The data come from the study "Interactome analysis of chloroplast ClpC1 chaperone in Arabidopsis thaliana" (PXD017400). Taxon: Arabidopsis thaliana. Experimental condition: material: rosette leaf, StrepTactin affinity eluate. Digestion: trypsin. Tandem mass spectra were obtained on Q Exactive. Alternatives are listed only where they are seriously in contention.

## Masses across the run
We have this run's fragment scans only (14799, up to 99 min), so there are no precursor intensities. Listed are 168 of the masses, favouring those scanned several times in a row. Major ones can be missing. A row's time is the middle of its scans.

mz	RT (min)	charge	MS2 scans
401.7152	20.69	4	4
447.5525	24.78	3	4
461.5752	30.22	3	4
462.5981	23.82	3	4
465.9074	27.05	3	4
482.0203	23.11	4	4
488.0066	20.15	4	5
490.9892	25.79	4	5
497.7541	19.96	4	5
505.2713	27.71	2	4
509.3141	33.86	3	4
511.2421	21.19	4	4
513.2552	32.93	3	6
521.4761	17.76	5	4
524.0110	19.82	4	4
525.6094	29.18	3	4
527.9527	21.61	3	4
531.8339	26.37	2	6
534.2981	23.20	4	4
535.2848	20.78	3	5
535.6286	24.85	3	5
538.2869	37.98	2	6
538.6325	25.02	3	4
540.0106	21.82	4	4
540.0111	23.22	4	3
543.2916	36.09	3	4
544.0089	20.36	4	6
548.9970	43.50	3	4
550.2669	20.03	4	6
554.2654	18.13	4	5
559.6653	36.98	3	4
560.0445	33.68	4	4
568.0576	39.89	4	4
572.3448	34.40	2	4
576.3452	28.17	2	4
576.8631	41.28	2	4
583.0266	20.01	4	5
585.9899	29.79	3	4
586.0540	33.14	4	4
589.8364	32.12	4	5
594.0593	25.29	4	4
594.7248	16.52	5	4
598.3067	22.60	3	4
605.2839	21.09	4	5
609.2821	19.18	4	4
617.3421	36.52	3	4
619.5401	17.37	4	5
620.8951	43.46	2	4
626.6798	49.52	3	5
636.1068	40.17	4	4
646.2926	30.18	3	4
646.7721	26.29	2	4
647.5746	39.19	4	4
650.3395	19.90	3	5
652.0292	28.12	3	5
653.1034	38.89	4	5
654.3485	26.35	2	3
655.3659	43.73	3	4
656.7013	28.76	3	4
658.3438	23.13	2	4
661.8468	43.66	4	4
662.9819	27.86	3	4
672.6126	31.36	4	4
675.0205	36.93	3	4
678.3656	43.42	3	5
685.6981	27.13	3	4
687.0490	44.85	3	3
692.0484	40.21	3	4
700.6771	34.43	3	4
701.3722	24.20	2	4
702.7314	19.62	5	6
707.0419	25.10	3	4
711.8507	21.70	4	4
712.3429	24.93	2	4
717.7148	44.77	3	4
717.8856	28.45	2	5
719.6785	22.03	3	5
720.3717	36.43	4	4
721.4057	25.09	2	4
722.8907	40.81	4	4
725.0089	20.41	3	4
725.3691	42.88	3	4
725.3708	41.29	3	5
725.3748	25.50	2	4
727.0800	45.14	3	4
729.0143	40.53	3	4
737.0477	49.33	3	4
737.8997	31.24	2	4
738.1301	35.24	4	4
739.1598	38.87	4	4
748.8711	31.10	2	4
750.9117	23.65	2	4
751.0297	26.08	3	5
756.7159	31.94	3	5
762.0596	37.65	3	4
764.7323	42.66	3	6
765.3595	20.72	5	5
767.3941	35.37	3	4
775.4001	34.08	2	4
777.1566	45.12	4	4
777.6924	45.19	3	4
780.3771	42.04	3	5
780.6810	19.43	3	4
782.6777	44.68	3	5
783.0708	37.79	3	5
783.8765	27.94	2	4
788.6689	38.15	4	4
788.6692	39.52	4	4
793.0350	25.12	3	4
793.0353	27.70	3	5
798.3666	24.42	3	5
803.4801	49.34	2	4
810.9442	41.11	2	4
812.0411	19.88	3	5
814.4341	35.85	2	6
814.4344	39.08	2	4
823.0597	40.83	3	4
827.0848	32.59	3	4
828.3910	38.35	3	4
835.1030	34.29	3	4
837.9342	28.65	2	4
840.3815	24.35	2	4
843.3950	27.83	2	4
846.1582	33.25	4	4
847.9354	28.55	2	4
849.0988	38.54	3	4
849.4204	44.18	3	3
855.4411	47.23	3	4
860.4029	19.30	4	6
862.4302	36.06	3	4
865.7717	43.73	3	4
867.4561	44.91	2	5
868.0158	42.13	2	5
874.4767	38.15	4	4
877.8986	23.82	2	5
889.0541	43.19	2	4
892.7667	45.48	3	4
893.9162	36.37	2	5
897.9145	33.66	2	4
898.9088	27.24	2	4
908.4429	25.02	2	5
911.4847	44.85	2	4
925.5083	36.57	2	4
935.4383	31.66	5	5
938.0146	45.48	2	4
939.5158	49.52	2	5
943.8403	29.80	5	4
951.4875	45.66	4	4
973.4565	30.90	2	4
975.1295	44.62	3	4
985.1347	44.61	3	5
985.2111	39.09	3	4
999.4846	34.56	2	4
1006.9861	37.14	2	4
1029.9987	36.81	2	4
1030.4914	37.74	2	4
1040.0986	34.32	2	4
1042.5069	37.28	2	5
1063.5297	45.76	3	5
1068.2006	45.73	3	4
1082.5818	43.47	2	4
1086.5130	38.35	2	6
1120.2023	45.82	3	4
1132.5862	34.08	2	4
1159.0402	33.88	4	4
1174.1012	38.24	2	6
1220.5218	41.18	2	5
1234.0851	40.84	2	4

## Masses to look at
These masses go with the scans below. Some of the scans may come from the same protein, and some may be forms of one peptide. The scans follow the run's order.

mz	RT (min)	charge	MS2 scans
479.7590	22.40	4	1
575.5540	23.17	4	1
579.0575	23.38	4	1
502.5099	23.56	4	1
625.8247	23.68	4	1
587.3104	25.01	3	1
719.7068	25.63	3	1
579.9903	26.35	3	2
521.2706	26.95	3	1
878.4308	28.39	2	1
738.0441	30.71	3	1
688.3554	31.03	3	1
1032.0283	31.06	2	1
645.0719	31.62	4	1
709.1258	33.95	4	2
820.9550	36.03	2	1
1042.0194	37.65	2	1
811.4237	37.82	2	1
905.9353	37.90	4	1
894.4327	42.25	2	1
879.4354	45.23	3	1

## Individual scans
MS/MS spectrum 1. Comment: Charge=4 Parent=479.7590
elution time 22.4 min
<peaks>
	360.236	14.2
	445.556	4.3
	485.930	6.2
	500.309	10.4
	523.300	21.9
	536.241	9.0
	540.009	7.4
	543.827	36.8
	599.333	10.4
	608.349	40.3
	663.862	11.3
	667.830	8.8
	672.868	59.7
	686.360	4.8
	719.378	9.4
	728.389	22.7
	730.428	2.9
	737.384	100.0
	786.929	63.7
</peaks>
Leading candidate: LTEVEEESIRLQEGKR - secure
Peaks accounted for:
<peaks>
	360.236	14.2 <y3>
	445.556	4.3 <unknown>
	485.930	6.2 <unknown>
	500.309	10.4 <y8 2+>
	523.300	21.9 <unknown>
	536.241	9.0 <unknown>
	540.009	7.4 <unknown>
	543.827	36.8 <y9 2+>
	599.333	10.4 <y5-H2O>
	608.349	40.3 <y10 2+>
	663.862	11.3 <y11-H2O 2+>
	667.830	8.8 <unknown>
	672.868	59.7 <y11 2+>
	686.360	4.8 <unknown>
	719.378	9.4 <unknown>
	728.389	22.7 <y12-H2O 2+>
	730.428	2.9 <y6>
	737.384	100.0 <y12 2+>
	786.929	63.7 <y13 2+>
</peaks>

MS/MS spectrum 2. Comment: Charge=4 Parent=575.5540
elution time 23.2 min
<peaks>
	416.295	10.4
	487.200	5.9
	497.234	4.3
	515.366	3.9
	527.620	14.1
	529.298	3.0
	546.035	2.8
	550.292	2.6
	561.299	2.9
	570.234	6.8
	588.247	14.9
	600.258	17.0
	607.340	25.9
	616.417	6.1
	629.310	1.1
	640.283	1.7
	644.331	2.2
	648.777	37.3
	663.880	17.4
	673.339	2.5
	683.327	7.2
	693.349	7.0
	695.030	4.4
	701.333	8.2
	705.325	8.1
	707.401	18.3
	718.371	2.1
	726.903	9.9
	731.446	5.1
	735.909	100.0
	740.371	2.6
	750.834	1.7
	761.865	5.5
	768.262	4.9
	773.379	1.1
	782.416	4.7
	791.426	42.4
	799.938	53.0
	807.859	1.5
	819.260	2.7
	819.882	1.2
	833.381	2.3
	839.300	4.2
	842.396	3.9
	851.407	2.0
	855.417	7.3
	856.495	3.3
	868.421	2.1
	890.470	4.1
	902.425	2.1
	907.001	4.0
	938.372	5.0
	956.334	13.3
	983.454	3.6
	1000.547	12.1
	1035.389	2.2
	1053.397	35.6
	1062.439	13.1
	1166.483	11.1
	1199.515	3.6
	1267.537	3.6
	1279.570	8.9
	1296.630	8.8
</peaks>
Leading candidate: TPQC(cam)TIQGSIGRPGDDTVLKR - secure
Peaks accounted for:
<peaks>
	416.295	10.4 <unknown>
	487.200	5.9 <b4>
	497.234	4.3 <unknown>
	515.366	3.9 <y4>
	527.620	14.1 <unknown>
	529.298	3.0 <unknown>
	546.035	2.8 <unknown>
	550.292	2.6 <y20 4+>
	561.299	2.9 <unknown>
	570.234	6.8 <b5-H2O>
	588.247	14.9 <b5>
	600.258	17.0 <unknown>
	607.340	25.9 <y11 2+>
	616.417	6.1 <y5>
	629.310	1.1 <unknown>
	640.283	1.7 <unknown>
	644.331	2.2 <unknown>
	648.777	37.3 <unknown>
	663.880	17.4 <y12 2+>
	673.339	2.5 <a6>
	683.327	7.2 <b6-H2O>
	693.349	7.0 <unknown>
	695.030	4.4 <unknown>
	701.333	8.2 <b6>
	705.325	8.1 <unknown>
	707.401	18.3 <y13 2+>
	718.371	2.1 <unknown>
	726.903	9.9 <y14-H2O 2+>
	731.446	5.1 <y6>
	735.909	100.0 <y14 2+>
	740.371	2.6 <unknown>
	750.834	1.7 <unknown>
	761.865	5.5 <unknown>
	768.262	4.9 <unknown>
	773.379	1.1 <unknown>
	782.416	4.7 <unknown>
	791.426	42.4 <y15-NH3 2+>
	799.938	53.0 <y15 2+>
	807.859	1.5 <unknown>
	819.260	2.7 <unknown>
	819.882	1.2 <unknown>
	833.381	2.3 <unknown>
	839.300	4.2 <unknown>
	842.396	3.9 <b16 2+>
	851.407	2.0 <unknown>
	855.417	7.3 <unknown>
	856.495	3.3 <unknown>
	868.421	2.1 <unknown>
	890.470	4.1 <unknown>
	902.425	2.1 <unknown>
	907.001	4.0 <y17 2+>
	938.372	5.0 <unknown>
	956.334	13.3 <unknown>
	983.454	3.6 <unknown>
	1000.547	12.1 <y9>
	1035.389	2.2 <unknown>
	1053.397	35.6 <unknown>
	1062.439	13.1 <unknown>
	1166.483	11.1 <unknown>
	1199.515	3.6 <unknown>
	1267.537	3.6 <unknown>
	1279.570	8.9 <unknown>
	1296.630	8.8 <unknown>
</peaks>

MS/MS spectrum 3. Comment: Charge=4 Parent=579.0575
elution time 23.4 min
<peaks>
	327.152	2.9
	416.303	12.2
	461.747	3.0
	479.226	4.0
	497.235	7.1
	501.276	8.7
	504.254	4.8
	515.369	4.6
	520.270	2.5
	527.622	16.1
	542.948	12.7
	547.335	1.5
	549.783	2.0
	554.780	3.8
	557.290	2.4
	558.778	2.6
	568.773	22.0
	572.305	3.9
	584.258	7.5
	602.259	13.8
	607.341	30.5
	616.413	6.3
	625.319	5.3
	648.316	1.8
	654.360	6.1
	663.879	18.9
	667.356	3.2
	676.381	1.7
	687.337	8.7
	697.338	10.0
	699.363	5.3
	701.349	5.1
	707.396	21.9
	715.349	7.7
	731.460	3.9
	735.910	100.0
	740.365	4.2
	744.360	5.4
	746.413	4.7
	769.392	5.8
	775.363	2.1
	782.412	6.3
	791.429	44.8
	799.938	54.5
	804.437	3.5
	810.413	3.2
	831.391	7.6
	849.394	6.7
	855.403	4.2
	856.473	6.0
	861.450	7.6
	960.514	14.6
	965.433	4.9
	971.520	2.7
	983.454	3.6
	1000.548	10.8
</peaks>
Relative to scan 2, the neutral mass is about 14.01 Da heavier. Recurring here: scan 2's y4, y5, y9, y11 2+, y12 2+, y13 2+, y14 2+ and y15 2+. Moved by the same mass, divided by the ion's charge: scan 2's b5 to 602.259, b6 to 715.349, b16 2+ to 849.394.
Leading candidate: TPQC(pam)TIQGSIGRPGDDTVLKR - favoured
Peaks accounted for:
<peaks>
	327.152	2.9 <unknown>
	416.303	12.2 <y3>
	461.747	3.0 <unknown>
	479.226	4.0 <unknown>
	497.235	7.1 <unknown>
	501.276	8.7 <unknown>
	504.254	4.8 <unknown>
	515.369	4.6 <y4>
	520.270	2.5 <unknown>
	527.622	16.1 <unknown>
	542.948	12.7 <unknown>
	547.335	1.5 <unknown>
	549.783	2.0 <unknown>
	554.780	3.8 <unknown>
	557.290	2.4 <unknown>
	558.778	2.6 <unknown>
	568.773	22.0 <unknown>
	572.305	3.9 <unknown>
	584.258	7.5 <b5-H2O>
	602.259	13.8 <b5>
	607.341	30.5 <y11 2+>
	616.413	6.3 <y5>
	625.319	5.3 <unknown>
	648.316	1.8 <unknown>
	654.360	6.1 <unknown>
	663.879	18.9 <y12 2+>
	667.356	3.2 <unknown>
	676.381	1.7 <unknown>
	687.337	8.7 <unknown>
	697.338	10.0 <b6-H2O>
	699.363	5.3 <unknown>
	701.349	5.1 <unknown>
	707.396	21.9 <y13 2+>
	715.349	7.7 <b6>
	731.460	3.9 <unknown>
	735.910	100.0 <y14 2+>
	740.365	4.2 <unknown>
	744.360	5.4 <unknown>
	746.413	4.7 <unknown>
	769.392	5.8 <unknown>
	775.363	2.1 <unknown>
	782.412	6.3 <unknown>
	791.429	44.8 <y15-NH3 2+>
	799.938	54.5 <y15 2+>
	804.437	3.5 <unknown>
	810.413	3.2 <unknown>
	831.391	7.6 <unknown>
	849.394	6.7 <b16 2+>
	855.403	4.2 <unknown>
	856.473	6.0 <y16 2+>
	861.450	7.6 <unknown>
	960.514	14.6 <unknown>
	965.433	4.9 <unknown>
	971.520	2.7 <unknown>
	983.454	3.6 <unknown>
	1000.548	10.8 <y9>
</peaks>

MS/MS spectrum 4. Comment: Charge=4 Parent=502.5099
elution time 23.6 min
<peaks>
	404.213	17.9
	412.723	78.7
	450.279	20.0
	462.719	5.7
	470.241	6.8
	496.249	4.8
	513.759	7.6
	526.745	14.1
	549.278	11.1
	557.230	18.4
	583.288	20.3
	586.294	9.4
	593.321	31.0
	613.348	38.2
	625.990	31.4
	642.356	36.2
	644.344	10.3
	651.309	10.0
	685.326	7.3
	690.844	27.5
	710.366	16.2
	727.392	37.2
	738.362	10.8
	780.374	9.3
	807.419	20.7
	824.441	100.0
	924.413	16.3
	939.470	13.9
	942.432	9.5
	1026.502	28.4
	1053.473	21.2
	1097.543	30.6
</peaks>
Leading candidate: IQQEKPWASDPNYFKR - secure
Peaks accounted for:
<peaks>
	404.213	17.9 <y6-NH3 2+>
	412.723	78.7 <y6 2+>
	450.279	20.0 <y3>
	462.719	5.7 <unknown>
	470.241	6.8 <y7 2+>
	496.249	4.8 <unknown>
	513.759	7.6 <y8 2+>
	526.745	14.1 <unknown>
	549.278	11.1 <y9 2+>
	557.230	18.4 <unknown>
	583.288	20.3 <b10-H2O 2+>
	586.294	9.4 <unknown>
	593.321	31.0 <unknown>
	613.348	38.2 <y4>
	625.990	31.4 <unknown>
	642.356	36.2 <unknown>
	644.344	10.3 <unknown>
	651.309	10.0 <unknown>
	685.326	7.3 <unknown>
	690.844	27.5 <y11 2+>
	710.366	16.2 <y5-NH3>
	727.392	37.2 <y5>
	738.362	10.8 <unknown>
	780.374	9.3 <unknown>
	807.419	20.7 <y6-NH3>
	824.441	100.0 <y6>
	924.413	16.3 <unknown>
	939.470	13.9 <y7>
	942.432	9.5 <unknown>
	1026.502	28.4 <y8>
	1053.473	21.2 <unknown>
	1097.543	30.6 <y9>
</peaks>

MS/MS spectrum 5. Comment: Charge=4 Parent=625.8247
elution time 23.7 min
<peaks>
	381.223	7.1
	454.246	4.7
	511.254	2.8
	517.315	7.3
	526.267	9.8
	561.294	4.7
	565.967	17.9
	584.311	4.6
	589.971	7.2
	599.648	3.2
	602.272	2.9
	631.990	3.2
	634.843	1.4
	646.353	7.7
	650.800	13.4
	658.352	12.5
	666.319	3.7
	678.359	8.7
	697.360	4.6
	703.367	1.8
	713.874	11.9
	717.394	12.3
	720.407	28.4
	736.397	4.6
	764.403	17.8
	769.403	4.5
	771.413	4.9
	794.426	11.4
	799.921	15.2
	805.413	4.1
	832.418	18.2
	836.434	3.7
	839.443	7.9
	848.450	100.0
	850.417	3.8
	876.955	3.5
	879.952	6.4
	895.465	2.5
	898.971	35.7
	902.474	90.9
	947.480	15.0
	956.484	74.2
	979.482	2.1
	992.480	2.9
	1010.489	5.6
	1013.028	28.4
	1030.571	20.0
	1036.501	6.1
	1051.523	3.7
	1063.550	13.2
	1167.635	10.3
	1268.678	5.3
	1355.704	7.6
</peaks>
Leading candidate: SVSTTLDTPATASTHKPFPAEVSR - secure
Peaks accounted for:
<peaks>
	381.223	7.1 <unknown>
	454.246	4.7 <STHK internal>
	511.254	2.8 <unknown>
	517.315	7.3 <unknown>
	526.267	9.8 <unknown>
	561.294	4.7 <y5>
	565.967	17.9 <unknown>
	584.311	4.6 <y10 2+>
	589.971	7.2 <unknown>
	599.648	3.2 <y17 3+>
	602.272	2.9 <unknown>
	631.990	3.2 <unknown>
	634.843	1.4 <y11 2+>
	646.353	7.7 <unknown>
	650.800	13.4 <unknown>
	658.352	12.5 <y6>
	666.319	3.7 <unknown>
	678.359	8.7 <y12 2+>
	697.360	4.6 <unknown>
	703.367	1.8 <unknown>
	713.874	11.9 <y13 2+>
	717.394	12.3 <unknown>
	720.407	28.4 <unknown>
	736.397	4.6 <unknown>
	764.403	17.8 <y14 2+>
	769.403	4.5 <unknown>
	771.413	4.9 <unknown>
	794.426	11.4 <unknown>
	799.921	15.2 <y15 2+>
	805.413	4.1 <y7>
	832.418	18.2 <unknown>
	836.434	3.7 <unknown>
	839.443	7.9 <y16-H2O 2+>
	848.450	100.0 <y16 2+>
	850.417	3.8 <unknown>
	876.955	3.5 <unknown>
	879.952	6.4 <unknown>
	895.465	2.5 <unknown>
	898.971	35.7 <y17 2+>
	902.474	90.9 <y8>
	947.480	15.0 <y18-H2O 2+>
	956.484	74.2 <y18 2+>
	979.482	2.1 <unknown>
	992.480	2.9 <unknown>
	1010.489	5.6 <unknown>
	1013.028	28.4 <y19 2+>
	1030.571	20.0 <y9>
	1036.501	6.1 <unknown>
	1051.523	3.7 <unknown>
	1063.550	13.2 <y20 2+>
	1167.635	10.3 <y10>
	1268.678	5.3 <y11>
	1355.704	7.6 <y12>
</peaks>

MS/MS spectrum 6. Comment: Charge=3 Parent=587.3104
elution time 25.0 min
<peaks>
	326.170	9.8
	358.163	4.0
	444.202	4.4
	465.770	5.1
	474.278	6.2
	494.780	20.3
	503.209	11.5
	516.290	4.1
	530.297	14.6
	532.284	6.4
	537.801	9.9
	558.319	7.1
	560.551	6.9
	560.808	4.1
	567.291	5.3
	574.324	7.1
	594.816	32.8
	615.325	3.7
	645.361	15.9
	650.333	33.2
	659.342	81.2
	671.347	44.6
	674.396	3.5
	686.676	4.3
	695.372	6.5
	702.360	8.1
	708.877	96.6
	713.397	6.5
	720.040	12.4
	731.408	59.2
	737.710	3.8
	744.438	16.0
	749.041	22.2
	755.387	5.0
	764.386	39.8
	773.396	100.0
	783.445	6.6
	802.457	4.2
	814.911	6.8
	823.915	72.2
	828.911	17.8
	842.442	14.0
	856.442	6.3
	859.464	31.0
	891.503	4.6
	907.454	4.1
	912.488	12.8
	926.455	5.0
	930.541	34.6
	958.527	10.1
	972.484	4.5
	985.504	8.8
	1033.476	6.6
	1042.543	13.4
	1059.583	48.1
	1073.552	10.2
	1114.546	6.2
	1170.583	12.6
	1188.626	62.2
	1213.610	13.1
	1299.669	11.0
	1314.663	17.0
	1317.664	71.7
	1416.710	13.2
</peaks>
Compared with scan 1, this peptide measures about 156.10 Da lighter. Shifted by that mass, divided by the ion's charge: scan 1's y6 to 574.324 (y5 here), y9 2+ to 465.770 (y8 2+ here), y10 2+ to 530.297 (y9 2+ here), y11 2+ to 594.816 (y10 2+ here), y12 2+ to 659.342 (y11 2+ here).
Leading candidate: LTEVEEESIRLQEGK - secure
Peaks accounted for:
<peaks>
	326.170	9.8 <b3-H2O>
	358.163	4.0 <EVE internal>
	444.202	4.4 <y4-NH3>
	465.770	5.1 <y8 2+>
	474.278	6.2 <unknown>
	494.780	20.3 <unknown>
	503.209	11.5 <unknown>
	516.290	4.1 <unknown>
	530.297	14.6 <y9 2+>
	532.284	6.4 <unknown>
	537.801	9.9 <unknown>
	558.319	7.1 <unknown>
	560.551	6.9 <unknown>
	560.808	4.1 <unknown>
	567.291	5.3 <unknown>
	574.324	7.1 <y5>
	594.816	32.8 <y10 2+>
	615.325	3.7 <unknown>
	645.361	15.9 <unknown>
	650.333	33.2 <b11 2+>
	659.342	81.2 <y11 2+>
	671.347	44.6 <unknown>
	674.396	3.5 <unknown>
	686.676	4.3 <unknown>
	695.372	6.5 <unknown>
	702.360	8.1 <unknown>
	708.877	96.6 <y12 2+>
	713.397	6.5 <y6-NH3>
	720.040	12.4 <unknown>
	731.408	59.2 <unknown>
	737.710	3.8 <unknown>
	744.438	16.0 <unknown>
	749.041	22.2 <unknown>
	755.387	5.0 <unknown>
	764.386	39.8 <y13-H2O 2+>
	773.396	100.0 <y13 2+>
	783.445	6.6 <unknown>
	802.457	4.2 <unknown>
	814.911	6.8 <y14-H2O 2+>
	823.915	72.2 <y14 2+>
	828.911	17.8 <unknown>
	842.442	14.0 <unknown>
	856.442	6.3 <unknown>
	859.464	31.0 <unknown>
	891.503	4.6 <unknown>
	907.454	4.1 <unknown>
	912.488	12.8 <unknown>
	926.455	5.0 <unknown>
	930.541	34.6 <y8>
	958.527	10.1 <unknown>
	972.484	4.5 <unknown>
	985.504	8.8 <unknown>
	1033.476	6.6 <unknown>
	1042.543	13.4 <y9-NH3>
	1059.583	48.1 <y9>
	1073.552	10.2 <unknown>
	1114.546	6.2 <unknown>
	1170.583	12.6 <unknown>
	1188.626	62.2 <y10>
	1213.610	13.1 <unknown>
	1299.669	11.0 <b11>
	1314.663	17.0 <unknown>
	1317.664	71.7 <y11>
	1416.710	13.2 <y12>
</peaks>

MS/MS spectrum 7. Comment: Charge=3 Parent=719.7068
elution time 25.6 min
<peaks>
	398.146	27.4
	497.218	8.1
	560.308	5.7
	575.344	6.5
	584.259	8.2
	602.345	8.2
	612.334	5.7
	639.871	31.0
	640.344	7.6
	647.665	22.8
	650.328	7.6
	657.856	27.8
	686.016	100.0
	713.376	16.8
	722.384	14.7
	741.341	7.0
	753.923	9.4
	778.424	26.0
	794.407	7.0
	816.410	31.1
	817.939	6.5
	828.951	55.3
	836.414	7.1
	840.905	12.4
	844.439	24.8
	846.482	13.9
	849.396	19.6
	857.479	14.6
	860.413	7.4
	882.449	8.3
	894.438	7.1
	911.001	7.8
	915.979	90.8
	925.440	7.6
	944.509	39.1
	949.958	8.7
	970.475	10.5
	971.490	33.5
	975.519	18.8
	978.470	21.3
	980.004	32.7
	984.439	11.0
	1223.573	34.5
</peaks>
Leading candidate: TPQC(pam)TIQGSIGRPGDDTVLK - uncertain
Peaks accounted for:
<peaks>
	398.146	27.4 <unknown>
	497.218	8.1 <unknown>
	560.308	5.7 <unknown>
	575.344	6.5 <y5>
	584.259	8.2 <b5-H2O>
	602.345	8.2 <unknown>
	612.334	5.7 <unknown>
	639.871	31.0 <unknown>
	640.344	7.6 <unknown>
	647.665	22.8 <unknown>
	650.328	7.6 <unknown>
	657.856	27.8 <y13 2+>
	686.016	100.0 <unknown>
	713.376	16.8 <y14-NH3 2+>
	722.384	14.7 <unknown>
	741.341	7.0 <unknown>
	753.923	9.4 <unknown>
	778.424	26.0 <y15 2+>
	794.407	7.0 <unknown>
	816.410	31.1 <unknown>
	817.939	6.5 <unknown>
	828.951	55.3 <y16 2+>
	836.414	7.1 <unknown>
	840.905	12.4 <unknown>
	844.439	24.8 <y8>
	846.482	13.9 <unknown>
	849.396	19.6 <b16 2+>
	857.479	14.6 <unknown>
	860.413	7.4 <unknown>
	882.449	8.3 <unknown>
	894.438	7.1 <unknown>
	911.001	7.8 <unknown>
	915.979	90.8 <y17 2+>
	925.440	7.6 <unknown>
	944.509	39.1 <unknown>
	949.958	8.7 <unknown>
	970.475	10.5 <unknown>
	971.490	33.5 <y18-NH3 2+>
	975.519	18.8 <unknown>
	978.470	21.3 <unknown>
	980.004	32.7 <y18 2+>
	984.439	11.0 <unknown>
	1223.573	34.5 <unknown>
</peaks>

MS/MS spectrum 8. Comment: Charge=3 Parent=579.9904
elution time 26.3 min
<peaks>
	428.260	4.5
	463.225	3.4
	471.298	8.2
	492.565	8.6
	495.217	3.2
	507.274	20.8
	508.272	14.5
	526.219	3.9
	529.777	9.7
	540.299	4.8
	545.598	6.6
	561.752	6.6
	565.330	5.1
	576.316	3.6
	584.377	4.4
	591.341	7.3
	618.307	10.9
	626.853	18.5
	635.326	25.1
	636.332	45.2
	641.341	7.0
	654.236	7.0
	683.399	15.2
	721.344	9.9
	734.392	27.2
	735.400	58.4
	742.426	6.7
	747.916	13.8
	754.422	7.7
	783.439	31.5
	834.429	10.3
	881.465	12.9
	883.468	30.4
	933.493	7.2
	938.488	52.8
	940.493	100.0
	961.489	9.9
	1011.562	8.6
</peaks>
Leading candidate: ATAELAGLKELTVEHR - secure
Peaks accounted for:
<peaks>
	428.260	4.5 <unknown>
	463.225	3.4 <unknown>
	471.298	8.2 <unknown>
	492.565	8.6 <unknown>
	495.217	3.2 <unknown>
	507.274	20.8 <unknown>
	508.272	14.5 <unknown>
	526.219	3.9 <unknown>
	529.777	9.7 <unknown>
	540.299	4.8 <y4>
	545.598	6.6 <unknown>
	561.752	6.6 <unknown>
	565.330	5.1 <unknown>
	576.316	3.6 <unknown>
	584.377	4.4 <unknown>
	591.341	7.3 <y10 2+>
	618.307	10.9 <unknown>
	626.853	18.5 <y11 2+>
	635.326	25.1 <unknown>
	636.332	45.2 <unknown>
	641.341	7.0 <y5>
	654.236	7.0 <unknown>
	683.399	15.2 <y12 2+>
	721.344	9.9 <unknown>
	734.392	27.2 <unknown>
	735.400	58.4 <unknown>
	742.426	6.7 <unknown>
	747.916	13.8 <y13 2+>
	754.422	7.7 <y6>
	783.439	31.5 <y14 2+>
	834.429	10.3 <unknown>
	881.465	12.9 <unknown>
	883.468	30.4 <y7>
	933.493	7.2 <unknown>
	938.488	52.8 <unknown>
	940.493	100.0 <unknown>
	961.489	9.9 <unknown>
	1011.562	8.6 <y8>
</peaks>

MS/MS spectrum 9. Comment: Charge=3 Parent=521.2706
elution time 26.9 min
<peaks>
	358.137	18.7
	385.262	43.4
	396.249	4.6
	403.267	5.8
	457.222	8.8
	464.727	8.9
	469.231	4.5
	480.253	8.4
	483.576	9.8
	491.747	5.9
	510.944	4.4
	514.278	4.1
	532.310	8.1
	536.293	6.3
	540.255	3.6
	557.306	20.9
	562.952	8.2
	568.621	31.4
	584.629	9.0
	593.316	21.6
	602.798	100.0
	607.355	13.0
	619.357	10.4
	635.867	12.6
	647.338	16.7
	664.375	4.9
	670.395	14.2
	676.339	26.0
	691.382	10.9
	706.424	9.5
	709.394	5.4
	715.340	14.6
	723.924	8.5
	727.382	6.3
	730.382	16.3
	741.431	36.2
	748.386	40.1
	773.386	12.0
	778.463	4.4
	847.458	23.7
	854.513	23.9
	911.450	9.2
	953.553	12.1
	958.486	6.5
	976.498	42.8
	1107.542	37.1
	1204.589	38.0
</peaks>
Leading candidate: IPFPMEVTDEKGAK - secure
Peaks accounted for:
<peaks>
	358.137	18.7 <unknown>
	385.262	43.4 <unknown>
	396.249	4.6 <unknown>
	403.267	5.8 <y4>
	457.222	8.8 <unknown>
	464.727	8.9 <unknown>
	469.231	4.5 <unknown>
	480.253	8.4 <unknown>
	483.576	9.8 <y13 3+>
	491.747	5.9 <unknown>
	510.944	4.4 <unknown>
	514.278	4.1 <unknown>
	532.310	8.1 <y5>
	536.293	6.3 <unknown>
	540.255	3.6 <unknown>
	557.306	20.9 <unknown>
	562.952	8.2 <unknown>
	568.621	31.4 <unknown>
	584.629	9.0 <unknown>
	593.316	21.6 <unknown>
	602.798	100.0 <y11 2+>
	607.355	13.0 <unknown>
	619.357	10.4 <unknown>
	635.867	12.6 <unknown>
	647.338	16.7 <y6>
	664.375	4.9 <unknown>
	670.395	14.2 <unknown>
	676.339	26.0 <y12 2+>
	691.382	10.9 <unknown>
	706.424	9.5 <unknown>
	709.394	5.4 <unknown>
	715.340	14.6 <unknown>
	723.924	8.5 <unknown>
	727.382	6.3 <unknown>
	730.382	16.3 <y7-H2O>
	741.431	36.2 <unknown>
	748.386	40.1 <y7>
	773.386	12.0 <unknown>
	778.463	4.4 <unknown>
	847.458	23.7 <y8>
	854.513	23.9 <unknown>
	911.450	9.2 <unknown>
	953.553	12.1 <unknown>
	958.486	6.5 <y9-H2O>
	976.498	42.8 <y9>
	1107.542	37.1 <y10>
	1204.589	38.0 <y11>
</peaks>
Likely also present: ILKDHVIALGDPLR (3+, m/z 520.65): y5 557.306, b5 607.355, y6 670.395, b6 706.424, y7 741.431, y8 854.513

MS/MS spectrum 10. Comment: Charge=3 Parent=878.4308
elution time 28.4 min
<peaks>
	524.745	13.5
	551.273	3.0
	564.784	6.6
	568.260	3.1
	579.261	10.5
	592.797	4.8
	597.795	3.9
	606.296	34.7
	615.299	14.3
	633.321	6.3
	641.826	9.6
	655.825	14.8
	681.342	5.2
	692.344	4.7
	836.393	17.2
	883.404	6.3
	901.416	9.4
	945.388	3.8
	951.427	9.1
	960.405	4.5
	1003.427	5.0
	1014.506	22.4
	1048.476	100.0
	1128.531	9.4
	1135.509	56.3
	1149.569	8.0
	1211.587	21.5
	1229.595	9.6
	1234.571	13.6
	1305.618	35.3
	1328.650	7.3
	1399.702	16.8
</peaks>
Leading candidate: NTLAGHSGYLNTVAVSPDGSLC(cam)ASGGK - secure
Peaks accounted for:
<peaks>
	524.745	13.5 <y11 2+>
	551.273	3.0 <unknown>
	564.784	6.6 <b11 2+>
	568.260	3.1 <y12 2+>
	579.261	10.5 <y6>
	592.797	4.8 <unknown>
	597.795	3.9 <unknown>
	606.296	34.7 <b12-H2O 2+>
	615.299	14.3 <b12 2+>
	633.321	6.3 <unknown>
	641.826	9.6 <unknown>
	655.825	14.8 <b13-H2O 2+>
	681.342	5.2 <b7>
	692.344	4.7 <y7>
	836.393	17.2 <y9>
	883.404	6.3 <b9-H2O>
	901.416	9.4 <b9>
	945.388	3.8 <unknown>
	951.427	9.1 <y10>
	960.405	4.5 <unknown>
	1003.427	5.0 <unknown>
	1014.506	22.4 <b10>
	1048.476	100.0 <y11>
	1128.531	9.4 <b11>
	1135.509	56.3 <y12>
	1149.569	8.0 <unknown>
	1211.587	21.5 <b12-H2O>
	1229.595	9.6 <b12>
	1234.571	13.6 <y13>
	1305.618	35.3 <y14>
	1328.650	7.3 <b13>
	1399.702	16.8 <b14>
</peaks>

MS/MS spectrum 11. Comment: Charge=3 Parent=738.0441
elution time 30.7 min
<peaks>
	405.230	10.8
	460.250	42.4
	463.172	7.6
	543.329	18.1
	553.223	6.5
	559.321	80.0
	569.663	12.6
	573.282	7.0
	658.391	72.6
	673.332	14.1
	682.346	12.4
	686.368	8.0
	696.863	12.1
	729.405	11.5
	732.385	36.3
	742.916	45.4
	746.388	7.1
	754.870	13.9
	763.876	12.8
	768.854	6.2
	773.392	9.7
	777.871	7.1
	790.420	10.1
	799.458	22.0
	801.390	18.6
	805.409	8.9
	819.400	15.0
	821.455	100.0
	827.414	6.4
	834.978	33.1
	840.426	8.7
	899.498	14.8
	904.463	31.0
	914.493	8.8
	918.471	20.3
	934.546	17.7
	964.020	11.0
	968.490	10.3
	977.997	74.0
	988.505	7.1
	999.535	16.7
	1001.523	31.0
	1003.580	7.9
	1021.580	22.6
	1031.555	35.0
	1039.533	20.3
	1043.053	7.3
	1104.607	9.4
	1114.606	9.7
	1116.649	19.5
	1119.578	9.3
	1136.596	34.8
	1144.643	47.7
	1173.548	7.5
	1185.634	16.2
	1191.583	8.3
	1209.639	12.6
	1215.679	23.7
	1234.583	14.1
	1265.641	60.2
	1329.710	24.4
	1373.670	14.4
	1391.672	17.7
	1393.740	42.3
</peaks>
Leading candidate: EKFGEEVKEDSLYVVAVDR - secure
Peaks accounted for:
<peaks>
	405.230	10.8 <unknown>
	460.250	42.4 <y4>
	463.172	7.6 <unknown>
	543.329	18.1 <unknown>
	553.223	6.5 <unknown>
	559.321	80.0 <y5>
	569.663	12.6 <unknown>
	573.282	7.0 <unknown>
	658.391	72.6 <y6>
	673.332	14.1 <unknown>
	682.346	12.4 <unknown>
	686.368	8.0 <unknown>
	696.863	12.1 <unknown>
	729.405	11.5 <unknown>
	732.385	36.3 <unknown>
	742.916	45.4 <unknown>
	746.388	7.1 <unknown>
	754.870	13.9 <unknown>
	763.876	12.8 <unknown>
	768.854	6.2 <b13-H2O 2+>
	773.392	9.7 <unknown>
	777.871	7.1 <b13 2+>
	790.420	10.1 <unknown>
	799.458	22.0 <unknown>
	801.390	18.6 <b7-H2O>
	805.409	8.9 <unknown>
	819.400	15.0 <b7>
	821.455	100.0 <y7>
	827.414	6.4 <b14 2+>
	834.978	33.1 <unknown>
	840.426	8.7 <unknown>
	899.498	14.8 <unknown>
	904.463	31.0 <y16 2+>
	914.493	8.8 <unknown>
	918.471	20.3 <unknown>
	934.546	17.7 <y8>
	964.020	11.0 <unknown>
	968.490	10.3 <unknown>
	977.997	74.0 <y17 2+>
	988.505	7.1 <unknown>
	999.535	16.7 <unknown>
	1001.523	31.0 <unknown>
	1003.580	7.9 <unknown>
	1021.580	22.6 <y9>
	1031.555	35.0 <unknown>
	1039.533	20.3 <unknown>
	1043.053	7.3 <unknown>
	1104.607	9.4 <unknown>
	1114.606	9.7 <unknown>
	1116.649	19.5 <unknown>
	1119.578	9.3 <y10-NH3>
	1136.596	34.8 <y10>
	1144.643	47.7 <unknown>
	1173.548	7.5 <b10-H2O>
	1185.634	16.2 <unknown>
	1191.583	8.3 <unknown>
	1209.639	12.6 <unknown>
	1215.679	23.7 <unknown>
	1234.583	14.1 <unknown>
	1265.641	60.2 <y11>
	1329.710	24.4 <unknown>
	1373.670	14.4 <b12-H2O>
	1391.672	17.7 <b12>
	1393.740	42.3 <y12>
</peaks>
Likely also present: IRDLYEQLIANK (2+, m/z 738.42): b7 918.471, b8 1031.555, b9 1144.643, b10 1215.679

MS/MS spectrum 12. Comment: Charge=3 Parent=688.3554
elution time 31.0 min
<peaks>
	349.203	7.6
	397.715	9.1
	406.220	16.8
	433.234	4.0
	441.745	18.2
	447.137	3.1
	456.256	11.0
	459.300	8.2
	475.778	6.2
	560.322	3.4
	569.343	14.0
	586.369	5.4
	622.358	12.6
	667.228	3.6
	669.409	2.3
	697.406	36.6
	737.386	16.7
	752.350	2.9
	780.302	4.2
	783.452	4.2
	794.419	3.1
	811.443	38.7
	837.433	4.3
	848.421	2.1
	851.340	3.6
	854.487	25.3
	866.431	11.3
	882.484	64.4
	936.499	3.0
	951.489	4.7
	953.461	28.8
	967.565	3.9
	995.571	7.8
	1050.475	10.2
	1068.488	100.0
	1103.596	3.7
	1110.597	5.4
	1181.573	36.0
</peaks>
Leading candidate: LRADLQNAIDSEDYGLAAK - secure
Peaks accounted for:
<peaks>
	349.203	7.6 <b6 2+>
	397.715	9.1 <b7-NH3 2+>
	406.220	16.8 <b7 2+>
	433.234	4.0 <b8-NH3 2+>
	441.745	18.2 <b8 2+>
	447.137	3.1 <DSED internal>
	456.256	11.0 <b4>
	459.300	8.2 <y5>
	475.778	6.2 <unknown>
	560.322	3.4 <unknown>
	569.343	14.0 <b5>
	586.369	5.4 <unknown>
	622.358	12.6 <y6>
	667.228	3.6 <unknown>
	669.409	2.3 <a6>
	697.406	36.6 <b6>
	737.386	16.7 <y7>
	752.350	2.9 <unknown>
	780.302	4.2 <unknown>
	783.452	4.2 <a7>
	794.419	3.1 <b7-NH3>
	811.443	38.7 <b7>
	837.433	4.3 <unknown>
	848.421	2.1 <y8-H2O>
	851.340	3.6 <unknown>
	854.487	25.3 <a8>
	866.431	11.3 <y8>
	882.484	64.4 <b8>
	936.499	3.0 <unknown>
	951.489	4.7 <unknown>
	953.461	28.8 <y9>
	967.565	3.9 <unknown>
	995.571	7.8 <b9>
	1050.475	10.2 <y10-H2O>
	1068.488	100.0 <y10>
	1103.596	3.7 <unknown>
	1110.597	5.4 <b10>
	1181.573	36.0 <y11>
</peaks>

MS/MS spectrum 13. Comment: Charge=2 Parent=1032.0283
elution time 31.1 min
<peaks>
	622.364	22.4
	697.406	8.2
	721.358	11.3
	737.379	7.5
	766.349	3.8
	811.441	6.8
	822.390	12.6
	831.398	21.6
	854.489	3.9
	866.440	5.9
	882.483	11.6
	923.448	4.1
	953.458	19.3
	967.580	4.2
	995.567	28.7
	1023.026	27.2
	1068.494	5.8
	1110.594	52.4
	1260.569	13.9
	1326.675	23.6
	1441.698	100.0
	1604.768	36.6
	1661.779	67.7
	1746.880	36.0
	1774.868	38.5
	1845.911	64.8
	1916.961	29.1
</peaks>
Same neutral mass as scan 12, in a different charge state and at about the same time. Recurring here: scan 12's b8, b9, b10, y6, y7, y8, y9 and y10.
Leading candidate: LRADLQNAIDSEDYGLAAK - secure
Peaks accounted for:
<peaks>
	622.364	22.4 <y6>
	697.406	8.2 <b6>
	721.358	11.3 <b13 2+>
	737.379	7.5 <y7>
	766.349	3.8 <unknown>
	811.441	6.8 <b7>
	822.390	12.6 <b15-H2O 2+>
	831.398	21.6 <b15 2+>
	854.489	3.9 <a8>
	866.440	5.9 <y8>
	882.483	11.6 <b8>
	923.448	4.1 <b17 2+>
	953.458	19.3 <y9>
	967.580	4.2 <a9>
	995.567	28.7 <b9>
	1023.026	27.2 <precursor-H2O 2+>
	1068.494	5.8 <y10>
	1110.594	52.4 <b10>
	1260.569	13.9 <unknown>
	1326.675	23.6 <b12>
	1441.698	100.0 <b13>
	1604.768	36.6 <b14>
	1661.779	67.7 <b15>
	1746.880	36.0 <a16>
	1774.868	38.5 <b16>
	1845.911	64.8 <b17>
	1916.961	29.1 <b18>
</peaks>

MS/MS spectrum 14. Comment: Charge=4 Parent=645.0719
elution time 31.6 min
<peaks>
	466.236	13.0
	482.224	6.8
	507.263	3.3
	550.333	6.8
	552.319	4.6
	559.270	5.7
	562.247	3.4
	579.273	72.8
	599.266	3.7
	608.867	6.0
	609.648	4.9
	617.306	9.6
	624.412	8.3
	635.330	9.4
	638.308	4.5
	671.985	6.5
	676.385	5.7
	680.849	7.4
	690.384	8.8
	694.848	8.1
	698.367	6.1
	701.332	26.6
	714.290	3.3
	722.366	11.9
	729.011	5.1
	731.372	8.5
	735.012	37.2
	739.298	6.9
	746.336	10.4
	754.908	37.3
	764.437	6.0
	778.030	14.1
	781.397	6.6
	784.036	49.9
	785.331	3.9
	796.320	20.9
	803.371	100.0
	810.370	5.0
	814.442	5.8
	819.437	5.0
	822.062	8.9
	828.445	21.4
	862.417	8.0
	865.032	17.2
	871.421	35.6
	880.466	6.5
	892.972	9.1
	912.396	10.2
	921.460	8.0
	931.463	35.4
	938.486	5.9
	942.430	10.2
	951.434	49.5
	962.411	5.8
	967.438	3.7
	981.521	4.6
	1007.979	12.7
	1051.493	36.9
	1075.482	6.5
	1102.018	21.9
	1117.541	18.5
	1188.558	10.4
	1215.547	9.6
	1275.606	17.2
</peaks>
Leading candidate: ILFTSIC(cam)HTDLSAWKGENEAQR isolated at M+1 - secure
Peaks accounted for:
<peaks>
	466.236	13.0 <y8 2+>
	482.224	6.8 <unknown>
	507.263	3.3 <unknown>
	550.333	6.8 <unknown>
	552.319	4.6 <unknown>
	559.270	5.7 <y9 2+>
	562.247	3.4 <unknown>
	579.273	72.8 <unknown>
	599.266	3.7 <unknown>
	608.867	6.0 <unknown>
	609.648	4.9 <unknown>
	617.306	9.6 <y5>
	624.412	8.3 <unknown>
	635.330	9.4 <unknown>
	638.308	4.5 <y11 2+>
	671.985	6.5 <unknown>
	676.385	5.7 <unknown>
	680.849	7.4 <unknown>
	690.384	8.8 <unknown>
	694.848	8.1 <b12 2+>
	698.367	6.1 <unknown>
	701.332	26.6 <y18 3+>
	714.290	3.3 <unknown>
	722.366	11.9 <unknown>
	729.011	5.1 <unknown>
	731.372	8.5 <unknown>
	735.012	37.2 <b19 3+>
	739.298	6.9 <unknown>
	746.336	10.4 <y6>
	754.908	37.3 <unknown>
	764.437	6.0 <unknown>
	778.030	14.1 <unknown>
	781.397	6.6 <unknown>
	784.036	49.9 <y20 3+>
	785.331	3.9 <unknown>
	796.320	20.9 <unknown>
	803.371	100.0 <y7>
	810.370	5.0 <unknown>
	814.442	5.8 <unknown>
	819.437	5.0 <unknown>
	822.062	8.9 <unknown>
	828.445	21.4 <unknown>
	862.417	8.0 <y15-H2O 2+>
	865.032	17.2 <unknown>
	871.421	35.6 <y15 2+>
	880.466	6.5 <unknown>
	892.972	9.1 <unknown>
	912.396	10.2 <unknown>
	921.460	8.0 <unknown>
	931.463	35.4 <y8>
	938.486	5.9 <unknown>
	942.430	10.2 <y16-H2O 2+>
	951.434	49.5 <y16 2+>
	962.411	5.8 <unknown>
	967.438	3.7 <unknown>
	981.521	4.6 <unknown>
	1007.979	12.7 <y17 2+>
	1051.493	36.9 <y18 2+>
	1075.482	6.5 <unknown>
	1102.018	21.9 <b19 2+>
	1117.541	18.5 <y9>
	1188.558	10.4 <b10>
	1215.547	9.6 <unknown>
	1275.606	17.2 <y11>
</peaks>

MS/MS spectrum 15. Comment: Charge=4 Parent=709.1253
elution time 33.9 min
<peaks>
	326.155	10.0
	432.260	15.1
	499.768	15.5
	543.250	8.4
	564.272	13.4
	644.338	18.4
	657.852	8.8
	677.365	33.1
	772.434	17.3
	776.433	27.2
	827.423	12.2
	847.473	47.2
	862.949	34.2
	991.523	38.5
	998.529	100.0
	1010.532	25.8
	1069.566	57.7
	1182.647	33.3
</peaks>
Leading candidate: THPDLLVAYVAEDNLLAPEKPDKER - secure
Peaks accounted for:
<peaks>
	326.155	10.0 <unknown>
	432.260	15.1 <y3>
	499.768	15.5 <y8 2+>
	543.250	8.4 <unknown>
	564.272	13.4 <b5>
	644.338	18.4 <y5>
	657.852	8.8 <unknown>
	677.365	33.1 <b6>
	772.434	17.3 <y6>
	776.433	27.2 <b7>
	827.423	12.2 <y14 2+>
	847.473	47.2 <b8>
	862.949	34.2 <y15 2+>
	991.523	38.5 <unknown>
	998.529	100.0 <y8>
	1010.532	25.8 <b9>
	1069.566	57.7 <y9>
	1182.647	33.3 <y10>
</peaks>

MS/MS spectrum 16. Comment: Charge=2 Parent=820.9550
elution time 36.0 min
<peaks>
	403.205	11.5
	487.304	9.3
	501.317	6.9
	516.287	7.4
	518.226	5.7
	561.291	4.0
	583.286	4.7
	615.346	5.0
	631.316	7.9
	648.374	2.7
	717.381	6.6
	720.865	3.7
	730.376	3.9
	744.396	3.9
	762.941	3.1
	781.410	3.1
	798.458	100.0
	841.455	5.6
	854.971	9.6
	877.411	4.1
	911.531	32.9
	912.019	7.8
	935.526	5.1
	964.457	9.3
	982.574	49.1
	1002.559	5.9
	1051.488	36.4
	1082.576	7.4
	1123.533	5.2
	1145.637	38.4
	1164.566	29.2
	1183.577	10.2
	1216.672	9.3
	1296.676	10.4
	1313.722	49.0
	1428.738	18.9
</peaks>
Leading candidate: VIDPAYALPVDVVNR - secure
Peaks accounted for:
<peaks>
	403.205	11.5 <unknown>
	487.304	9.3 <y4>
	501.317	6.9 <unknown>
	516.287	7.4 <PAYAL internal>
	518.226	5.7 <unknown>
	561.291	4.0 <unknown>
	583.286	4.7 <unknown>
	615.346	5.0 <unknown>
	631.316	7.9 <unknown>
	648.374	2.7 <unknown>
	717.381	6.6 <unknown>
	720.865	3.7 <unknown>
	730.376	3.9 <b7>
	744.396	3.9 <unknown>
	762.941	3.1 <unknown>
	781.410	3.1 <y7-NH3>
	798.458	100.0 <y7>
	841.455	5.6 <unknown>
	854.971	9.6 <unknown>
	877.411	4.1 <unknown>
	911.531	32.9 <y8>
	912.019	7.8 <unknown>
	935.526	5.1 <unknown>
	964.457	9.3 <unknown>
	982.574	49.1 <y9>
	1002.559	5.9 <unknown>
	1051.488	36.4 <unknown>
	1082.576	7.4 <unknown>
	1123.533	5.2 <unknown>
	1145.637	38.4 <y10>
	1164.566	29.2 <unknown>
	1183.577	10.2 <unknown>
	1216.672	9.3 <y11>
	1296.676	10.4 <y12-NH3>
	1313.722	49.0 <y12>
	1428.738	18.9 <y13>
</peaks>

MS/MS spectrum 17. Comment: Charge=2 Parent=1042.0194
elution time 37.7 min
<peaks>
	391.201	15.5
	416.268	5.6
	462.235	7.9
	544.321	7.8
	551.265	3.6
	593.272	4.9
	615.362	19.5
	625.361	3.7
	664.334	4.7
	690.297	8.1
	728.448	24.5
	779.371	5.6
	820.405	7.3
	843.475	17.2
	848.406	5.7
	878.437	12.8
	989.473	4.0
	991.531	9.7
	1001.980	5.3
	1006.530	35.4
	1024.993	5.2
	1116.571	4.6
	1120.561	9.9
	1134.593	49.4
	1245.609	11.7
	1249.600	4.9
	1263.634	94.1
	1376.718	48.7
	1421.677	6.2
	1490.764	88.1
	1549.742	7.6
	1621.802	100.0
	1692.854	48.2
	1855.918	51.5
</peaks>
Leading candidate: VQYAMNLEQYDIAQQLR - secure
Peaks accounted for:
<peaks>
	391.201	15.5 <b3>
	416.268	5.6 <y3>
	462.235	7.9 <b4>
	544.321	7.8 <y4>
	551.265	3.6 <unknown>
	593.272	4.9 <b5>
	615.362	19.5 <y5>
	625.361	3.7 <unknown>
	664.334	4.7 <unknown>
	690.297	8.1 <b6-NH3>
	728.448	24.5 <y6>
	779.371	5.6 <unknown>
	820.405	7.3 <b7>
	843.475	17.2 <y7>
	848.406	5.7 <unknown>
	878.437	12.8 <unknown>
	989.473	4.0 <unknown>
	991.531	9.7 <unknown>
	1001.980	5.3 <unknown>
	1006.530	35.4 <y8>
	1024.993	5.2 <unknown>
	1116.571	4.6 <y9-H2O>
	1120.561	9.9 <unknown>
	1134.593	49.4 <y9>
	1245.609	11.7 <y10-H2O>
	1249.600	4.9 <unknown>
	1263.634	94.1 <y10>
	1376.718	48.7 <y11>
	1421.677	6.2 <unknown>
	1490.764	88.1 <y12>
	1549.742	7.6 <unknown>
	1621.802	100.0 <y13>
	1692.854	48.2 <y14>
	1855.918	51.5 <y15>
</peaks>

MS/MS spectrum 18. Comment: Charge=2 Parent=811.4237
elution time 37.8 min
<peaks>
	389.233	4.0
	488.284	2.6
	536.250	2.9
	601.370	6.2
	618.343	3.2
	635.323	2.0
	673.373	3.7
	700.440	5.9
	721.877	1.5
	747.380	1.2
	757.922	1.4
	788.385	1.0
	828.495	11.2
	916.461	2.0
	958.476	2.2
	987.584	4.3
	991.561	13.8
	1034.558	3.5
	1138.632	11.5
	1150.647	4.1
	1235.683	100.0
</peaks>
Leading candidate: GSNQPFYQVLVDVR - secure
Peaks accounted for:
<peaks>
	389.233	4.0 <unknown>
	488.284	2.6 <y4>
	536.250	2.9 <QPFY internal>
	601.370	6.2 <y5>
	618.343	3.2 <y10 2+>
	635.323	2.0 <PFYQV internal>
	673.373	3.7 <y11-H2O 2+>
	700.440	5.9 <y6>
	721.877	1.5 <unknown>
	747.380	1.2 <unknown>
	757.922	1.4 <unknown>
	788.385	1.0 <unknown>
	828.495	11.2 <y7>
	916.461	2.0 <unknown>
	958.476	2.2 <unknown>
	987.584	4.3 <unknown>
	991.561	13.8 <y8>
	1034.558	3.5 <unknown>
	1138.632	11.5 <y9>
	1150.647	4.1 <unknown>
	1235.683	100.0 <y10>
</peaks>

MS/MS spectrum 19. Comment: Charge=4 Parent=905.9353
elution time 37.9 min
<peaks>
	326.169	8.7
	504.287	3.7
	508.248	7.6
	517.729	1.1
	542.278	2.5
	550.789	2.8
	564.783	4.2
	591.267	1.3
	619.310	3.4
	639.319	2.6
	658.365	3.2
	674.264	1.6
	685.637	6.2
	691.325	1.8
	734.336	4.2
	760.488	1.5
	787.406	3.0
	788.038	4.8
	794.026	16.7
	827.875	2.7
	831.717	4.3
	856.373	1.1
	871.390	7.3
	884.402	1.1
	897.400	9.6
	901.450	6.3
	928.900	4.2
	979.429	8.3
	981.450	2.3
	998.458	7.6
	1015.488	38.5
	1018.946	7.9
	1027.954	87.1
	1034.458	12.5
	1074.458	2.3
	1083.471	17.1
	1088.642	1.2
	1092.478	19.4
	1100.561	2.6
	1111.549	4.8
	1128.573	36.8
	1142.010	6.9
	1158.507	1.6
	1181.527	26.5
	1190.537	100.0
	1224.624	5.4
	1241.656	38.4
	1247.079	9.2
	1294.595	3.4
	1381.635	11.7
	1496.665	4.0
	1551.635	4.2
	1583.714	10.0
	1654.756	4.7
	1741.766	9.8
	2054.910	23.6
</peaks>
Leading candidate: KTWELENNILPVEPTDSASDSIFHYDDASQAK - secure
Peaks accounted for:
<peaks>
	326.169	8.7 <unknown>
	504.287	3.7 <y5>
	508.248	7.6 <b8 2+>
	517.729	1.1 <y9 2+>
	542.278	2.5 <unknown>
	550.789	2.8 <unknown>
	564.783	4.2 <b9 2+>
	591.267	1.3 <y10 2+>
	619.310	3.4 <y6>
	639.319	2.6 <unknown>
	658.365	3.2 <b5>
	674.264	1.6 <unknown>
	685.637	6.2 <y19 3+>
	691.325	1.8 <y12 2+>
	734.336	4.2 <y7>
	760.488	1.5 <unknown>
	787.406	3.0 <b6>
	788.038	4.8 <unknown>
	794.026	16.7 <y22 3+>
	827.875	2.7 <y15 2+>
	831.717	4.3 <y23 3+>
	856.373	1.1 <unknown>
	871.390	7.3 <y16 2+>
	884.402	1.1 <unknown>
	897.400	9.6 <y8>
	901.450	6.3 <b7>
	928.900	4.2 <y17 2+>
	979.429	8.3 <y18 2+>
	981.450	2.3 <unknown>
	998.458	7.6 <b8-NH3>
	1015.488	38.5 <b8>
	1018.946	7.9 <y19-H2O 2+>
	1027.954	87.1 <y19 2+>
	1034.458	12.5 <y9>
	1074.458	2.3 <unknown>
	1083.471	17.1 <y20-H2O 2+>
	1088.642	1.2 <unknown>
	1092.478	19.4 <y20 2+>
	1100.561	2.6 <unknown>
	1111.549	4.8 <b9-NH3>
	1128.573	36.8 <b9>
	1142.010	6.9 <y21 2+>
	1158.507	1.6 <unknown>
	1181.527	26.5 <y10>
	1190.537	100.0 <y22 2+>
	1224.624	5.4 <b10-NH3>
	1241.656	38.4 <b10>
	1247.079	9.2 <y23 2+>
	1294.595	3.4 <y11>
	1381.635	11.7 <y12>
	1496.665	4.0 <y13>
	1551.635	4.2 <unknown>
	1583.714	10.0 <y14>
	1654.756	4.7 <y15>
	1741.766	9.8 <y16>
	2054.910	23.6 <y19>
</peaks>

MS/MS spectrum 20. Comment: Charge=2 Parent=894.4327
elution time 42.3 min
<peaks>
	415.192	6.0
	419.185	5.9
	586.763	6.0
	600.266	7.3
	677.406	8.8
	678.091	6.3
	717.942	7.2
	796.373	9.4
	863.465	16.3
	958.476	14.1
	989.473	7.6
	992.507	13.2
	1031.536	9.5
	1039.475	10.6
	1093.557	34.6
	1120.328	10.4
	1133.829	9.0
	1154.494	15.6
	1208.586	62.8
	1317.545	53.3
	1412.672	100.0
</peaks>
Leading candidate: EFVGFDTEADEFIIR - probable
Peaks accounted for:
<peaks>
	415.192	6.0 <unknown>
	419.185	5.9 <unknown>
	586.763	6.0 <unknown>
	600.266	7.3 <unknown>
	677.406	8.8 <y5>
	678.091	6.3 <unknown>
	717.942	7.2 <unknown>
	796.373	9.4 <unknown>
	863.465	16.3 <y7>
	958.476	14.1 <unknown>
	989.473	7.6 <unknown>
	992.507	13.2 <y8>
	1031.536	9.5 <unknown>
	1039.475	10.6 <unknown>
	1093.557	34.6 <y9>
	1120.328	10.4 <unknown>
	1133.829	9.0 <unknown>
	1154.494	15.6 <unknown>
	1208.586	62.8 <y10>
	1317.545	53.3 <unknown>
	1412.672	100.0 <y12>
</peaks>

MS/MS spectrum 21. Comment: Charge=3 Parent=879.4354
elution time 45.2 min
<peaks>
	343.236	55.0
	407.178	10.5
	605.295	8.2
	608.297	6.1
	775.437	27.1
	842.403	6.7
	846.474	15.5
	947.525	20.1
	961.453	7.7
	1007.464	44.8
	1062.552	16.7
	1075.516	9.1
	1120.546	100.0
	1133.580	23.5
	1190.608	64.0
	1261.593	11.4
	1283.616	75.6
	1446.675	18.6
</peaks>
Leading candidate: FDHPYISFLYYGADTAGDFIPVK - probable
Peaks accounted for:
<peaks>
	343.236	55.0 <y3>
	407.178	10.5 <unknown>
	605.295	8.2 <unknown>
	608.297	6.1 <unknown>
	775.437	27.1 <y7>
	842.403	6.7 <unknown>
	846.474	15.5 <y8>
	947.525	20.1 <y9>
	961.453	7.7 <unknown>
	1007.464	44.8 <b8>
	1062.552	16.7 <y10>
	1075.516	9.1 <unknown>
	1120.546	100.0 <b9>
	1133.580	23.5 <y11>
	1190.608	64.0 <y12>
	1261.593	11.4 <unknown>
	1283.616	75.6 <b10>
	1446.675	18.6 <b11>
</peaks>

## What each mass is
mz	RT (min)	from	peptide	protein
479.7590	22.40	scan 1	LTEVEEESIRLQEGKR	CLPF
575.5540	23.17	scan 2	TPQC(cam)TIQGSIGRPGDDTVLKR	GLUTRBP
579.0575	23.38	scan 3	TPQC(pam)TIQGSIGRPGDDTVLKR (uncertain)	GLUTRBP, if the peptide is right
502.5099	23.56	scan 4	IQQEKPWASDPNYFKR	CSN5A
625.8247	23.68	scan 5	SVSTTLDTPATASTHKPFPAEVSR	GLUTRBP
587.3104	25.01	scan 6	LTEVEEESIRLQEGK	CLPF
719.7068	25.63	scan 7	TPQC(pam)TIQGSIGRPGDDTVLK (only a guess)	GLUTRBP, if the peptide is right
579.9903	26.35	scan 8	ATAELAGLKELTVEHR	SPS2
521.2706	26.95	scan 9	IPFPMEVTDEKGAK	GLUTRBP
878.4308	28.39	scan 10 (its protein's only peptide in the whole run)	NTLAGHSGYLNTVAVSPDGSLC(cam)ASGGK	RACK1B (rests on one peptide)
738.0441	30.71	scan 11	EKFGEEVKEDSLYVVAVDR	GLUTRBP
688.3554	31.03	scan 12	LRADLQNAIDSEDYGLAAK	CLPF
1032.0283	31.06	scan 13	LRADLQNAIDSEDYGLAAK	CLPF
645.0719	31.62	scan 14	ILFTSIC(cam)HTDLSAWKGENEAQR isolated at M+1	At1g64710
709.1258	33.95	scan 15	THPDLLVAYVAEDNLLAPEKPDKER	CLPF
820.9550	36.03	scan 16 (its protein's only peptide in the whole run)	VIDPAYALPVDVVNR	RGTB1 (rests on one peptide)
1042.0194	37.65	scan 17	VQYAMNLEQYDIAQQLR	CLPF
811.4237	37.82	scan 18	GSNQPFYQVLVDVR	CLPF
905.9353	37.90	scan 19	KTWELENNILPVEPTDSASDSIFHYDDASQAK	CSN5A
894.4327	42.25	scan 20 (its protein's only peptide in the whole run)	EFVGFDTEADEFIIR	MJE7.7 (rests on one peptide)
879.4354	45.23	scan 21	FDHPYISFLYYGADTAGDFIPVK	CLPF

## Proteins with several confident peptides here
- Scans 1, 6, 12, 13, 15, 17, 18 and 21: 7 peptides of Clp protease adapter protein ClpF, chloroplastic (CLPF, Q67Y99). These scans cover residues 107-123, 126-141, 159-177 and 248-309 of its 330 residues.
- Scans 2, 5, 9 and 11: 4 peptides of Glutamyl-tRNA reductase-binding protein, chloroplastic (GLUTRBP, Q9LU39). These scans cover residues 43-66, 128-148, 155-173 and 261-274 of its 317 residues. Scans 3 and 7 may belong here too.
- Scans 4 and 19: 2 peptides of COP9 signalosome complex subunit 5a (CSN5A, Q8LAZ7). These scans cover residues 11-58 of its 357 residues.